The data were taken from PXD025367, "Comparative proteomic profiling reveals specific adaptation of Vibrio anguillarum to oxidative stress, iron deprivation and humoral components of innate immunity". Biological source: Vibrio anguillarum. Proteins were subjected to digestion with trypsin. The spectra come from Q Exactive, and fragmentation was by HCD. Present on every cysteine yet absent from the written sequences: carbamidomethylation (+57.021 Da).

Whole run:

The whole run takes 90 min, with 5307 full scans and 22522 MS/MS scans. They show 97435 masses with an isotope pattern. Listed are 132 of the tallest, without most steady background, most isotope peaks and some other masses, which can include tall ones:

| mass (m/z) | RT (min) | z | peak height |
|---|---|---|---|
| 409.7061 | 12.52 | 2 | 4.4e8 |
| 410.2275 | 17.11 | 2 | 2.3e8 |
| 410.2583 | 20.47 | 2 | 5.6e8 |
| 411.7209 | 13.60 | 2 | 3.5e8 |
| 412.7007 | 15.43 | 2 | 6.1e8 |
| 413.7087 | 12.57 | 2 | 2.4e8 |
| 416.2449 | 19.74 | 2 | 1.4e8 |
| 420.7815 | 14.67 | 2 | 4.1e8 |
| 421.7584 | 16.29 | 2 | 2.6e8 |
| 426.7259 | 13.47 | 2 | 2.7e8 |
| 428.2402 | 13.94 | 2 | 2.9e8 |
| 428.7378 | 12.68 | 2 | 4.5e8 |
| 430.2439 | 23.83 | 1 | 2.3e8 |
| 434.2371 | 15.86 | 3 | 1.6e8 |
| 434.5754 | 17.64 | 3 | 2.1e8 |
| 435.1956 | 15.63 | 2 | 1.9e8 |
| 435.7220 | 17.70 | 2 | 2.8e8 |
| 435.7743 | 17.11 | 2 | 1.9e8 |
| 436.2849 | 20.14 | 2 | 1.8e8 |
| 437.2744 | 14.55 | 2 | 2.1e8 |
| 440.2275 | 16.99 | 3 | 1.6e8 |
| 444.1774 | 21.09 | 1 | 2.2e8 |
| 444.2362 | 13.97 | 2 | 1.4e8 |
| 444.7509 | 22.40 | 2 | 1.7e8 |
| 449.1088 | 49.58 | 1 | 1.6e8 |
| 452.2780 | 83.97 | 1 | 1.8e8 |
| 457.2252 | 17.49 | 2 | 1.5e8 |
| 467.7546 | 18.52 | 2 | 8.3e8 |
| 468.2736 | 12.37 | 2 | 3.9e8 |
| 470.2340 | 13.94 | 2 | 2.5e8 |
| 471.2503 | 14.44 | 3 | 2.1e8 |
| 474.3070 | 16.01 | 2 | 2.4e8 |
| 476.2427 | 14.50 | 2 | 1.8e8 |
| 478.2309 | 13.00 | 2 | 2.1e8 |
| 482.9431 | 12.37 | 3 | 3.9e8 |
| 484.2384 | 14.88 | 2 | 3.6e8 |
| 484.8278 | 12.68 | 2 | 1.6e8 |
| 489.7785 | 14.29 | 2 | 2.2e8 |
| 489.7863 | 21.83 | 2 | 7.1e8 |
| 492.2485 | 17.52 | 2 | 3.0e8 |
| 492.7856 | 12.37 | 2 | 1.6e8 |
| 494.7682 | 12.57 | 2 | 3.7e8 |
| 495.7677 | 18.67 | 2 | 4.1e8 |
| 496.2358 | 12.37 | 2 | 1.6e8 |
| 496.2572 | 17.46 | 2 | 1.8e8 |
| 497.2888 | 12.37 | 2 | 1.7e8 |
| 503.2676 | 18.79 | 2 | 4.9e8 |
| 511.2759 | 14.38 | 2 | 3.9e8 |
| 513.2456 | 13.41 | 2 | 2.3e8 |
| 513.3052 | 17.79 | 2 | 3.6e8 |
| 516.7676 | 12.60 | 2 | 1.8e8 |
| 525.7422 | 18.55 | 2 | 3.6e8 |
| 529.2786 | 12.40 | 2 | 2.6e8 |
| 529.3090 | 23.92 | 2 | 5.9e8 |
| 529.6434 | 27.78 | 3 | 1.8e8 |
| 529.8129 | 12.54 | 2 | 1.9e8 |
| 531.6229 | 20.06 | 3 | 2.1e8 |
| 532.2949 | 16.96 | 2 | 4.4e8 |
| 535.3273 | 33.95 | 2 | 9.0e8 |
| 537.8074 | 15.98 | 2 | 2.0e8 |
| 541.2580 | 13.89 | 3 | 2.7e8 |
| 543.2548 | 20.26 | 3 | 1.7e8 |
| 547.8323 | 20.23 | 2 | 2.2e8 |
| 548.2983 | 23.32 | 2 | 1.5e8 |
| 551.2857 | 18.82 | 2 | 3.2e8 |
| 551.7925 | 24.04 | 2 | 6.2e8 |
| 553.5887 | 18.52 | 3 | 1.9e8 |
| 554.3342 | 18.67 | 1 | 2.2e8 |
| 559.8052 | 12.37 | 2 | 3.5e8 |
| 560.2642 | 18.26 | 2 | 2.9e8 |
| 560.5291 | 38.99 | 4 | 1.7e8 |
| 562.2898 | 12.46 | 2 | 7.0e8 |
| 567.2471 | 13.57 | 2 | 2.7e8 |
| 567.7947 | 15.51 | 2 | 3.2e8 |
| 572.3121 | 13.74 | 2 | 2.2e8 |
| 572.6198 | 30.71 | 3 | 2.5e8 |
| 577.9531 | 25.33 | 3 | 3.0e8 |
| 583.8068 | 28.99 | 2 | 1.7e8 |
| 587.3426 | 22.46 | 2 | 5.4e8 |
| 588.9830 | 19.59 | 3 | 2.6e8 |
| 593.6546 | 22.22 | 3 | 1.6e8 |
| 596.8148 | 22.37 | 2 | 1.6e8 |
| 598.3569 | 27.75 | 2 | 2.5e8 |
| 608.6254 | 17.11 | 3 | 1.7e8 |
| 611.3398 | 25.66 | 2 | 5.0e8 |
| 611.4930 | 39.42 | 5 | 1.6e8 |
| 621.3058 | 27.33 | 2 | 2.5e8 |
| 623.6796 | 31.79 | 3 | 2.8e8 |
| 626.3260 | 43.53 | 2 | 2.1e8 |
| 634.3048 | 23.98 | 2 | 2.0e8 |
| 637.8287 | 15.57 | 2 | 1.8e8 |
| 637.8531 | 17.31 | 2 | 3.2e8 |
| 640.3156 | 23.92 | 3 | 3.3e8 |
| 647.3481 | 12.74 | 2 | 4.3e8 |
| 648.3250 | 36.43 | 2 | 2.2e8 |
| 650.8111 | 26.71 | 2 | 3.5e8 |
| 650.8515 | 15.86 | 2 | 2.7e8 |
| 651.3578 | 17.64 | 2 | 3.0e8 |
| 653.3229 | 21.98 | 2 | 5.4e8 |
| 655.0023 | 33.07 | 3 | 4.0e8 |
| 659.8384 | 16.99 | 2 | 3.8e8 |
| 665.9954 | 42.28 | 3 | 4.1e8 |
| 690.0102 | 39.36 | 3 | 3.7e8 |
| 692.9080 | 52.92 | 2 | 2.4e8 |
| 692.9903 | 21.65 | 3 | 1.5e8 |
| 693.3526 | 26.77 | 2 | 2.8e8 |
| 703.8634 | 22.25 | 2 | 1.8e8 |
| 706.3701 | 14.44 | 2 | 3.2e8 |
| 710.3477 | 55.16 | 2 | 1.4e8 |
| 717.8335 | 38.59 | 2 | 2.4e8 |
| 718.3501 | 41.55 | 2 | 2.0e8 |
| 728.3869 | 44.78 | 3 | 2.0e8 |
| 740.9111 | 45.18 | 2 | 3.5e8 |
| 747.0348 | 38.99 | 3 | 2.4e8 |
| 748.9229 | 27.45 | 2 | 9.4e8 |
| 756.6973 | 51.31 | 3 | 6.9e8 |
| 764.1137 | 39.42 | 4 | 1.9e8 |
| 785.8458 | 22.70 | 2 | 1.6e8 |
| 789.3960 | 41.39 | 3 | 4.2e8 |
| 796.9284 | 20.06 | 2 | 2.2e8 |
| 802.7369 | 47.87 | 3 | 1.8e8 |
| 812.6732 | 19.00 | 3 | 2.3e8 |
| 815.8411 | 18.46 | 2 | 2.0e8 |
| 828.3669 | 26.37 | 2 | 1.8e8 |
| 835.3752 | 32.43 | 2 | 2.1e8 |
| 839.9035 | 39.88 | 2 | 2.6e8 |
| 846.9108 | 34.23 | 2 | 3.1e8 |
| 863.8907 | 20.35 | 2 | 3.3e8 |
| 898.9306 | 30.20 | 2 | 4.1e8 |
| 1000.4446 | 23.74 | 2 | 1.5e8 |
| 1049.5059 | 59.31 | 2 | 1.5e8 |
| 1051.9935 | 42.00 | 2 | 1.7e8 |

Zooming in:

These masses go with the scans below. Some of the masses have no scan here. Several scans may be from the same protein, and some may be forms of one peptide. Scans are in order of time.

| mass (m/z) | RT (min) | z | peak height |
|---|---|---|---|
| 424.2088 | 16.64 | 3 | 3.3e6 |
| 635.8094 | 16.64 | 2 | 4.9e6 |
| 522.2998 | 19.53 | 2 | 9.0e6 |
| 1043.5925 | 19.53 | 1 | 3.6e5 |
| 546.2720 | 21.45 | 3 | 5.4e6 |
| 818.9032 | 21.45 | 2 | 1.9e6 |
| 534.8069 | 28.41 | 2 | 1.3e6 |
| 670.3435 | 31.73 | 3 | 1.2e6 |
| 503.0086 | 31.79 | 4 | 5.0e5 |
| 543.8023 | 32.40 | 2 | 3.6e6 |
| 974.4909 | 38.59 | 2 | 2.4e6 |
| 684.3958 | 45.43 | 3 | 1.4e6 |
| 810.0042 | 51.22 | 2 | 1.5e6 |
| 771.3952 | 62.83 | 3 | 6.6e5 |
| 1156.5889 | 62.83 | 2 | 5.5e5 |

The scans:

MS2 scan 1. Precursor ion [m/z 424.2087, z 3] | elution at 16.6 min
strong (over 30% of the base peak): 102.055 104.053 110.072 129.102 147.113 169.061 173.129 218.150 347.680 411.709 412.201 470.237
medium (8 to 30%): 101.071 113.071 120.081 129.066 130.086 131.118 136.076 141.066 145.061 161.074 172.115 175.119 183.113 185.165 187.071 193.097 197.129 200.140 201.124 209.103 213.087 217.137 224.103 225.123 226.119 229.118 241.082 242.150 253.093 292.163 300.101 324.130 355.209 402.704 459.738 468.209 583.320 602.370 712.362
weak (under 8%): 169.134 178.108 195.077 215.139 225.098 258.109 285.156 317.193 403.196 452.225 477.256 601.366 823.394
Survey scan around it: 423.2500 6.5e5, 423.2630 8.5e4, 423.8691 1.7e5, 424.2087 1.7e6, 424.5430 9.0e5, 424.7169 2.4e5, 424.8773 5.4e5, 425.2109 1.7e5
Assignment: EGMLQEIDHAK - 0.99
Explained peaks: 147.113 = y1+, 218.150 = y2+, 355.209 = y3+, 178.108 = y3++, 470.237 = y4+, 583.320 = y5+, 292.163 = y5++, 712.362 = y6+, 477.256 = y8++, 187.071 = b2+, 129.102 = y1-H2O+, 130.086 = y1-NH3+, 200.140 = y2-H2O+, 201.124 = y2-NH3+, 452.225 = y4-H2O+, 347.680 = y6-H2O++, 823.394 = y7-NH3+, 411.709 = y7-H2O++, 412.201 = y7-NH3++, 169.061 = b2-H2O+, 300.101 = b3-H2O+, 102.055 = a1+, 209.103 = internal HA, 225.098 = internal DH-CO, 229.118 = internal ID, 242.150 = internal LQ, 253.093 = internal DH, 258.109 = internal QE, 324.130 = internal DHA, 101.071 = immonium Q, 104.053 = immonium M, 110.072 = immonium H

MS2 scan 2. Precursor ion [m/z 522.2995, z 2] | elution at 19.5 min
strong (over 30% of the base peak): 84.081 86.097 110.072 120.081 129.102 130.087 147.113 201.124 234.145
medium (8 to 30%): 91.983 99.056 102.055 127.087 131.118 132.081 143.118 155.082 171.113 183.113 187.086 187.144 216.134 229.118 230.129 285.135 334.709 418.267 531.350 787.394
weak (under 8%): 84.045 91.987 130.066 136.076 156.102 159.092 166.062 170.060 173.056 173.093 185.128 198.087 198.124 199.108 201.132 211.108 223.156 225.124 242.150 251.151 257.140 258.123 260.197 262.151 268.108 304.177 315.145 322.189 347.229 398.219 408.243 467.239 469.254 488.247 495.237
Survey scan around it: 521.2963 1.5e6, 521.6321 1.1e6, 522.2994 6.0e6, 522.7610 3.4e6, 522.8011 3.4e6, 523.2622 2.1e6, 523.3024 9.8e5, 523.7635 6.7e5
Assignment: EVFHIALSK - 0.99
Explained peaks: 147.113 = y1+, 234.145 = y2+, 347.229 = y3+, 418.267 = y4+, 531.350 = y5+, 334.709 = y6++, 408.243 = y7++, 229.118 = b2+, 129.102 = y1-H2O+, 130.087 = y1-NH3+, 216.134 = y2-H2O+, 211.108 = b2-H2O+, 495.237 = b4-H2O+, 102.055 = a1+, 201.124 = a2+, 185.128 = internal IA, 223.156 = internal HI-CO, 251.151 = internal HI, 257.140 = internal FH-CO, 285.135 = internal FH, 322.189 = internal HIA, 398.219 = internal FHI, 469.254 = internal FHIA, 84.045 = immonium E-H2O, 84.081 = immonium K-NH3, 86.097 = immonium L/I, 110.072 = immonium H, 120.081 = immonium F

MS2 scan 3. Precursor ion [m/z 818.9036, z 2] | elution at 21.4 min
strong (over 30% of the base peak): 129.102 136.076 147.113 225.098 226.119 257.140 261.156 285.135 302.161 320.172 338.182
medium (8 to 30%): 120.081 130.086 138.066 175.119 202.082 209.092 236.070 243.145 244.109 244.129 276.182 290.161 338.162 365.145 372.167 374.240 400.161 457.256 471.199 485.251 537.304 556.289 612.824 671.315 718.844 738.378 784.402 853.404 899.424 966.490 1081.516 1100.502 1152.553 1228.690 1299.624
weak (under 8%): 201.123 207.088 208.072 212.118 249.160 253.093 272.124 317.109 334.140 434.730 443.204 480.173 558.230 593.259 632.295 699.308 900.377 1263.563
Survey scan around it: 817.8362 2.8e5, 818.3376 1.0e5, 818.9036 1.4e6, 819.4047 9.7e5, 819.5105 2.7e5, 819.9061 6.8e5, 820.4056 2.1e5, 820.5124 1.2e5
Assignment: LSHFADLDSNYLNK - 0.99
Explained peaks: 147.113 = y1+, 261.156 = y2+, 374.240 = y3+, 537.304 = y4+, 738.378 = y6+, 853.404 = y7+, 966.490 = y8+, 1081.516 = y9+, 1152.553 = y10+, 1299.624 = y11+, 718.844 = y12++, 201.123 = b2+, 338.182 = b3+, 485.251 = b4+, 556.289 = b5+, 671.315 = b6+, 784.402 = b7+, 899.424 = b8+, 1100.502 = b10+, 1263.563 = b11+, 129.102 = y1-H2O+, 130.086 = y1-NH3+, 243.145 = y2-H2O+, 244.129 = y2-NH3+, 320.172 = b3-H2O+, 457.256 = a4+, 202.082 = internal SN, 207.088 = internal SH-H2O, 225.098 = internal SH, 257.140 = internal HF-CO, 285.135 = internal HF, 317.109 = internal DSN, 334.140 = internal FAD, 365.145 = internal SNY, 372.167 = internal SHF, 443.204 = internal SHFA, 471.199 = internal HFAD, 480.173 = internal DSNY, 120.081 = immonium F, 136.076 = immonium Y

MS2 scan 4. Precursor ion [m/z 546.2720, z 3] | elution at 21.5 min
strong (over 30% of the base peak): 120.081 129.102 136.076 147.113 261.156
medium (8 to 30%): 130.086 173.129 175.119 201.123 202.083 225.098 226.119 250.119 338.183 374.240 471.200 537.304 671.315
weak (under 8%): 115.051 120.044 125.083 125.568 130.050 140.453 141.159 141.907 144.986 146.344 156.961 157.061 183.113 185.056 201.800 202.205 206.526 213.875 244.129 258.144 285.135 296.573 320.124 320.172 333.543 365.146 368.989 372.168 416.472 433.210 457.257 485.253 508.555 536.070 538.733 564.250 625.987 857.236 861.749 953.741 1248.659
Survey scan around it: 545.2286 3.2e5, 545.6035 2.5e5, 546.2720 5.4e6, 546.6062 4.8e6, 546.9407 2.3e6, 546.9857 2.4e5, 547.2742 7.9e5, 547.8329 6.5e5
The same neutral mass as scan 3, at another charge and at about the same time. Shared peaks include scan 3's b2+, b3+, b4+, b6+, y1+, y2+, y3+ and y4+.
Assignment: LSHFADLDSNYLNK - 0.99
Explained peaks: 147.113 = y1+, 261.156 = y2+, 374.240 = y3+, 537.304 = y4+, 201.123 = b2+, 338.183 = b3+, 485.253 = b4+, 671.315 = b6+, 129.102 = y1-H2O+, 130.086 = y1-NH3+, 244.129 = y2-NH3+, 183.113 = b2-H2O+, 320.172 = b3-H2O+, 173.129 = a2+, 457.257 = a4+, 202.083 = internal SN, 225.098 = internal SH, 285.135 = internal HF, 365.146 = internal SNY, 372.168 = internal SHF, 471.200 = internal HFAD, 120.081 = immonium F, 136.076 = immonium Y

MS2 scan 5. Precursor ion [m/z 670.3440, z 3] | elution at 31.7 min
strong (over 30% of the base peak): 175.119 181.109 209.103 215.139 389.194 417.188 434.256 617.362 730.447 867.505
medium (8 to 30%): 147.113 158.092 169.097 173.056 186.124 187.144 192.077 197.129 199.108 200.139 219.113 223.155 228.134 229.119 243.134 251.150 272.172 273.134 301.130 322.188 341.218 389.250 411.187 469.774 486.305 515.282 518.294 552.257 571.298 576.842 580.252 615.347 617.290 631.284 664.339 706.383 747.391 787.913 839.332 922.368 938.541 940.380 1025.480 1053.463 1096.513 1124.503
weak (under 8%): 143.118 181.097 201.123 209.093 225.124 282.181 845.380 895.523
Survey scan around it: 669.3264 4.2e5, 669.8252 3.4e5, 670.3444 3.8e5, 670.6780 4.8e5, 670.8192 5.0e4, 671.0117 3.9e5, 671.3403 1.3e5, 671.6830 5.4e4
Assignment: EPAHYGSDTLAHIVETLR - 0.99
Explained peaks: 175.119 = y1+, 389.250 = y3+, 518.294 = y4+, 617.362 = y5+, 730.447 = y6+, 867.505 = y7+, 434.256 = y7++, 938.541 = y8+, 469.774 = y8++, 576.842 = y10++, 706.383 = y13++, 787.913 = y14++, 571.298 = y15+++, 158.092 = y1-NH3+, 186.124 = y3-H2O++, 209.093 = b2-H2O+, 417.188 = b4-H2O+, 580.252 = b5-H2O+, 839.332 = b8-H2O+, 940.380 = b9-H2O+, 1053.463 = b10-H2O+, 1124.503 = b11-H2O+, 631.284 = b12-H2O++, 199.108 = a2+, 664.339 = parent-H2O+++, 169.097 = internal PA, 181.109 = internal AH-CO, 187.144 = internal TL-CO, 197.129 = internal TL-H2O, 201.123 = internal VE-CO, 209.103 = internal AH, 215.139 = internal TL, 223.155 = internal HI-CO, 229.119 = internal VE, 251.150 = internal HI, 273.134 = internal HY-CO, 301.130 = internal HY, 322.188 = internal LAH

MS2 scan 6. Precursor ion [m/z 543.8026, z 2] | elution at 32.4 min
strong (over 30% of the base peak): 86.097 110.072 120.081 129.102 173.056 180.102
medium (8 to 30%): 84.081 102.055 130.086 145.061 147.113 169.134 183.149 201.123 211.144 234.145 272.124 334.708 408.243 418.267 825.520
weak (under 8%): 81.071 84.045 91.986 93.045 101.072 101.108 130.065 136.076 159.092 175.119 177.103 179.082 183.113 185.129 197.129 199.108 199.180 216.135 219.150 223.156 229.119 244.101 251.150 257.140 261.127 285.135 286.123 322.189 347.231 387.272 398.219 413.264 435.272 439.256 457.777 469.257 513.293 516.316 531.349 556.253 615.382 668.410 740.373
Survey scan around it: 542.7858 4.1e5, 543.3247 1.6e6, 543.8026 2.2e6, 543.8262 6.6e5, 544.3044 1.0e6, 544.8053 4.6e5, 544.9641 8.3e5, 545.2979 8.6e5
Compared with scan 2, this peptide measures about 43.01 Da heavier. Shared peaks include scan 2's y1+, y2+, y3+, y4+, y5+, y6++ and y7++. Moved by the same mass: that scan's b2+ to 272.124.
Assignment: [Carbamyl]-EVFHIALSK - 0.90
Explained peaks: 147.113 = y1+, 234.145 = y2+, 347.231 = y3+, 418.267 = y4+, 531.349 = y5+, 668.410 = y6+, 334.708 = y6++, 408.243 = y7++, 457.777 = y8++, 173.056 = b1+, 272.124 = b2+, 556.253 = b4+, 740.373 = b6+, 129.102 = y1-H2O+, 130.086 = y1-NH3+, 216.135 = y2-H2O+, 201.123 = y4-NH3++, 145.061 = a1+, 185.129 = internal IA, 223.156 = internal HI-CO, 251.150 = internal HI, 257.140 = internal FH-CO, 285.135 = internal FH, 322.189 = internal HIA, 398.219 = internal FHI, 435.272 = internal HIAL, 469.257 = internal FHIA, 84.045 = immonium E-H2O, 84.081 = immonium K-NH3, 86.097 = immonium L/I, 101.108 = immonium K, 102.055 = immonium E, 110.072 = immonium H, 120.081 = immonium F

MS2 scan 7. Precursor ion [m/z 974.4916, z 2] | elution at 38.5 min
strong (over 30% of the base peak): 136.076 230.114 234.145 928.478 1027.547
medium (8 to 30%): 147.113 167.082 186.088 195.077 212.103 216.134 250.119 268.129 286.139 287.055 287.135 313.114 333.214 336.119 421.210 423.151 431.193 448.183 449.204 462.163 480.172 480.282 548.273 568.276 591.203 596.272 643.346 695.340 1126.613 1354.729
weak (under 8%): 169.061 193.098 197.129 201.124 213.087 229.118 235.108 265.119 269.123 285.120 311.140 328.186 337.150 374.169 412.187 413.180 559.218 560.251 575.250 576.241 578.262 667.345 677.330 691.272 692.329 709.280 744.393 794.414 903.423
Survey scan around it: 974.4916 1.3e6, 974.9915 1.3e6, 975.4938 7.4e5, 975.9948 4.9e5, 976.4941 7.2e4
Assignment: TQGSGYDLVVPSTYFVSK - 0.99
Explained peaks: 147.113 = y1+, 234.145 = y2+, 333.214 = y3+, 480.282 = y4+, 643.346 = y5+, 744.393 = y6+, 928.478 = y8+, 1027.547 = y9+, 1126.613 = y10+, 1354.729 = y12+, 230.114 = b2+, 287.135 = b3+, 374.169 = b4+, 431.193 = b5+, 709.280 = b7+, 216.134 = y2-H2O+, 212.103 = b2-H2O+, 213.087 = b2-NH3+, 269.123 = b3-H2O+, 413.180 = b5-H2O+, 576.241 = b6-H2O+, 691.272 = b7-H2O+, 903.423 = b9-H2O+, 186.088 = internal QG, 197.129 = internal VP, 201.124 = internal DL-CO, 229.118 = internal DL, 265.119 = internal TY, 268.129 = internal PST-H2O, 286.139 = internal PST, 311.140 = internal YF, 328.186 = internal DLV, 336.119 = internal GYD, 412.187 = internal TYF, 423.151 = internal SGYD, 449.204 = internal GYDL, 596.272 = internal PSTYF, 695.340 = internal PSTYFV, 136.076 = immonium Y

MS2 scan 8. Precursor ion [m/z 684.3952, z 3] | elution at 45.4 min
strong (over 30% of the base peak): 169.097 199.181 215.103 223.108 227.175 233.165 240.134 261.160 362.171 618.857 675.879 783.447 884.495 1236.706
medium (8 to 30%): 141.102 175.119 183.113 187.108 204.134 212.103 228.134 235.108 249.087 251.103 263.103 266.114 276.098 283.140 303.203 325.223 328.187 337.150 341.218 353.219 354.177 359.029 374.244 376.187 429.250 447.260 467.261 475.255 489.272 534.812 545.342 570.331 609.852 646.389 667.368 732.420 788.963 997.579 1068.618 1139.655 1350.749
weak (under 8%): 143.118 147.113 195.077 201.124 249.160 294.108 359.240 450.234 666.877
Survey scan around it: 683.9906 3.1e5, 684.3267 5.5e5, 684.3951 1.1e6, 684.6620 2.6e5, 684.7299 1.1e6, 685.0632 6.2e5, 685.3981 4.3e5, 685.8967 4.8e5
Assignment: VDFIIINPAALTHTSVALR - 0.99
Explained peaks: 175.119 = y1+, 359.240 = y3+, 545.342 = y5+, 646.389 = y6+, 783.447 = y7+, 884.495 = y8+, 997.579 = y9+, 1068.618 = y10+, 534.812 = y10++, 1139.655 = y11+, 570.331 = y11++, 1236.706 = y12+, 618.857 = y12++, 1350.749 = y13+, 675.879 = y13++, 732.420 = y14++, 788.963 = y15++, 215.103 = b2+, 362.171 = b3+, 475.255 = b4+, 609.852 = y12-H2O++, 666.877 = y13-H2O++, 667.368 = y13-NH3++, 187.108 = a2+, 447.260 = a4+, 141.102 = internal PA-CO, 169.097 = internal PA, 199.181 = internal II-CO, 212.103 = internal NP, 227.175 = internal II, 228.134 = internal IN, 233.165 = internal FI-CO, 235.108 = internal DF-CO, 240.134 = internal PAA, 261.160 = internal FI, 263.103 = internal DF, 283.140 = internal NPA, 341.218 = internal IIN, 353.219 = internal PAAL, 354.177 = internal NPAA, 374.244 = internal FII, 376.187 = internal DFI, 489.272 = internal DFII

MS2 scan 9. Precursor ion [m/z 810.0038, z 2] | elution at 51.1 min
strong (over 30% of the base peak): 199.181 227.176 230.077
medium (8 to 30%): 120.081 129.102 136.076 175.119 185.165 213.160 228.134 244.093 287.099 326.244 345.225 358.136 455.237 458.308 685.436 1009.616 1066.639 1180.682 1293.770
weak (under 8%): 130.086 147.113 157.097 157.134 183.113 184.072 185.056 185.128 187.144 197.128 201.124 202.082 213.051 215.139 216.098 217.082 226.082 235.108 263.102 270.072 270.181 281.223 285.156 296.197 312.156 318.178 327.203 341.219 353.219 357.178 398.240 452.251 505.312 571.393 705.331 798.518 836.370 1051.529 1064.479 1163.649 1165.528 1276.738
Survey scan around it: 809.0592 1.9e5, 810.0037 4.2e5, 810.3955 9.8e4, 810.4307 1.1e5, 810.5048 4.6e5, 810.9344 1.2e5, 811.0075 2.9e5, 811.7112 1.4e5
Assignment: ILVLNGPNLNLLGLR - 0.99
Explained peaks: 175.119 = y1+, 345.225 = y3+, 458.308 = y4+, 571.393 = y5+, 685.436 = y6+, 798.518 = y7+, 1009.616 = y9+, 505.312 = y9++, 1066.639 = y10+, 1180.682 = y11+, 1293.770 = y12+, 227.176 = b2+, 326.244 = b3+, 1163.649 = y11-NH3+, 1276.738 = y12-NH3+, 199.181 = a2+, 185.165 = internal LV-CO, 213.160 = internal LV, 228.134 = internal LN, 285.156 = internal LNG, 327.203 = internal VLN, 341.219 = internal LNL, 398.240 = internal NLLG

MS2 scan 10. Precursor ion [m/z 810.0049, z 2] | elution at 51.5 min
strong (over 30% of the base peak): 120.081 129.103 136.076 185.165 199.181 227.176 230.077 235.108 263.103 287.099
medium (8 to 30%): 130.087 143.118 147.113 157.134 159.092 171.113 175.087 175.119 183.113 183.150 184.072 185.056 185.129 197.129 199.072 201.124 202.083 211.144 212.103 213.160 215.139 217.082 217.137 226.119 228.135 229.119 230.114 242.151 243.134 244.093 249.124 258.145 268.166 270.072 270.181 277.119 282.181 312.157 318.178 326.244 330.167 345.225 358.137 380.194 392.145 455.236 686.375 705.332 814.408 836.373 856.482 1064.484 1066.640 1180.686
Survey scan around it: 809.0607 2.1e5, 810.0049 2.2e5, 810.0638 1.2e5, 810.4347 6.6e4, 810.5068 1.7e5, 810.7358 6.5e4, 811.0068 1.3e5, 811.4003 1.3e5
Same precursor as scan 9 and at about the same time. Shared peaks include that scan's b2+, b3+, y1+, y3+, y10+ and y11+.
Assignment: ILVLNGPNLNLLGLR - 0.90
Explained peaks: 175.119 = y1+, 345.225 = y3+, 1066.640 = y10+, 1180.686 = y11+, 227.176 = b2+, 326.244 = b3+, 199.181 = a2+

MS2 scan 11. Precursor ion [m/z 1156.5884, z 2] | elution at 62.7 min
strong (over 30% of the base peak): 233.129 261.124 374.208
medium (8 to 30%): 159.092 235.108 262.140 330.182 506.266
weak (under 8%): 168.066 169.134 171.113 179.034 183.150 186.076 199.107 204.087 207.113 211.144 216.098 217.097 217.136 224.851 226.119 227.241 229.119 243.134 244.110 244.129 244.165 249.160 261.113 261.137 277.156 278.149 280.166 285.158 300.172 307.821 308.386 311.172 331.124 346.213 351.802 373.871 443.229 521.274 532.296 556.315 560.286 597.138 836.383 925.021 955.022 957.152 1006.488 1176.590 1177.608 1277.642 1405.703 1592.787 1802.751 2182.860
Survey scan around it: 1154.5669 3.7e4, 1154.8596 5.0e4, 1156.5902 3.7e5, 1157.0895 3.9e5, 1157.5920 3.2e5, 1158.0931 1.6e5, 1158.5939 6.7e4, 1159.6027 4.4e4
Assignment: FSIPYIWGATGIGINTDMLDK - 0.90
Explained peaks: 262.140 = y2+, 506.266 = y4+, 836.383 = y7+, 1006.488 = y9+, 560.286 = y10++, 1176.590 = y11+, 1277.642 = y12+, 1405.703 = y14+, 235.108 = b2+, 244.129 = y2-H2O+, 217.097 = b2-H2O+, 330.182 = b3-H2O+, 207.113 = a2+, 159.092 = immonium W

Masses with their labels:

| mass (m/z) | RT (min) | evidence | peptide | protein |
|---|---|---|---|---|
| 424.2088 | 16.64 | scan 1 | EGMLQEIDHAK | Putrescine-binding periplasmic protein (A0AAW4B5N2) |
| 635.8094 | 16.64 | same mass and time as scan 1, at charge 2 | EGMLQEIDHAK | Putrescine-binding periplasmic protein (A0AAW4B5N2) |
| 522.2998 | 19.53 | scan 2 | EVFHIALSK | Putrescine-binding periplasmic protein (A0AAW4B5N2) |
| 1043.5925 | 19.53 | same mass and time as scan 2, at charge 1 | EVFHIALSK | Putrescine-binding periplasmic protein (A0AAW4B5N2) |
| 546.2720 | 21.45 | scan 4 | LSHFADLDSNYLNK | Putrescine-binding periplasmic protein (A0AAW4B5N2) |
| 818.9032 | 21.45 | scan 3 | LSHFADLDSNYLNK | Putrescine-binding periplasmic protein (A0AAW4B5N2) |
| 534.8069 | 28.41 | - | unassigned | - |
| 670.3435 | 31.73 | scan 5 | EPAHYGSDTLAHIVETLR | aroQ |
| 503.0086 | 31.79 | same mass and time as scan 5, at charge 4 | EPAHYGSDTLAHIVETLR | aroQ |
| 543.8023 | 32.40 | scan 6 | [Carbamyl]-EVFHIALSK | Putrescine-binding periplasmic protein (A0AAW4B5N2) |
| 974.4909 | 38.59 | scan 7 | TQGSGYDLVVPSTYFVSK | Putrescine-binding periplasmic protein (A0AAW4B5N2) |
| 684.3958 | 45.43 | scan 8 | VDFIIINPAALTHTSVALR | aroQ |
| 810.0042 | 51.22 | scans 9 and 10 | ILVLNGPNLNLLGLR | aroQ |
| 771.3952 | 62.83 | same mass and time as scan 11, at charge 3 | FSIPYIWGATGIGINTDMLDK | Putrescine-binding periplasmic protein (A0AAW4B5N2) |
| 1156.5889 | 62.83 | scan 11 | FSIPYIWGATGIGINTDMLDK | Putrescine-binding periplasmic protein (A0AAW4B5N2) |

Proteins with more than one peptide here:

- Scans 1, 2, 3, 4, 6, 7 and 11: 5 peptides of Putrescine-binding periplasmic protein (ERJ77_00295, A0AAW4B5N2). These scans cover residues 69-86, 90-114, 122-142 and 168-176 of its 345 residues.
- Scans 5, 8, 9 and 10: 3 peptides of 3-dehydroquinate dehydratase (aroQ, A0ABD4QXT4). These scans cover residues 7-39 and 71-89 of its 149 residues.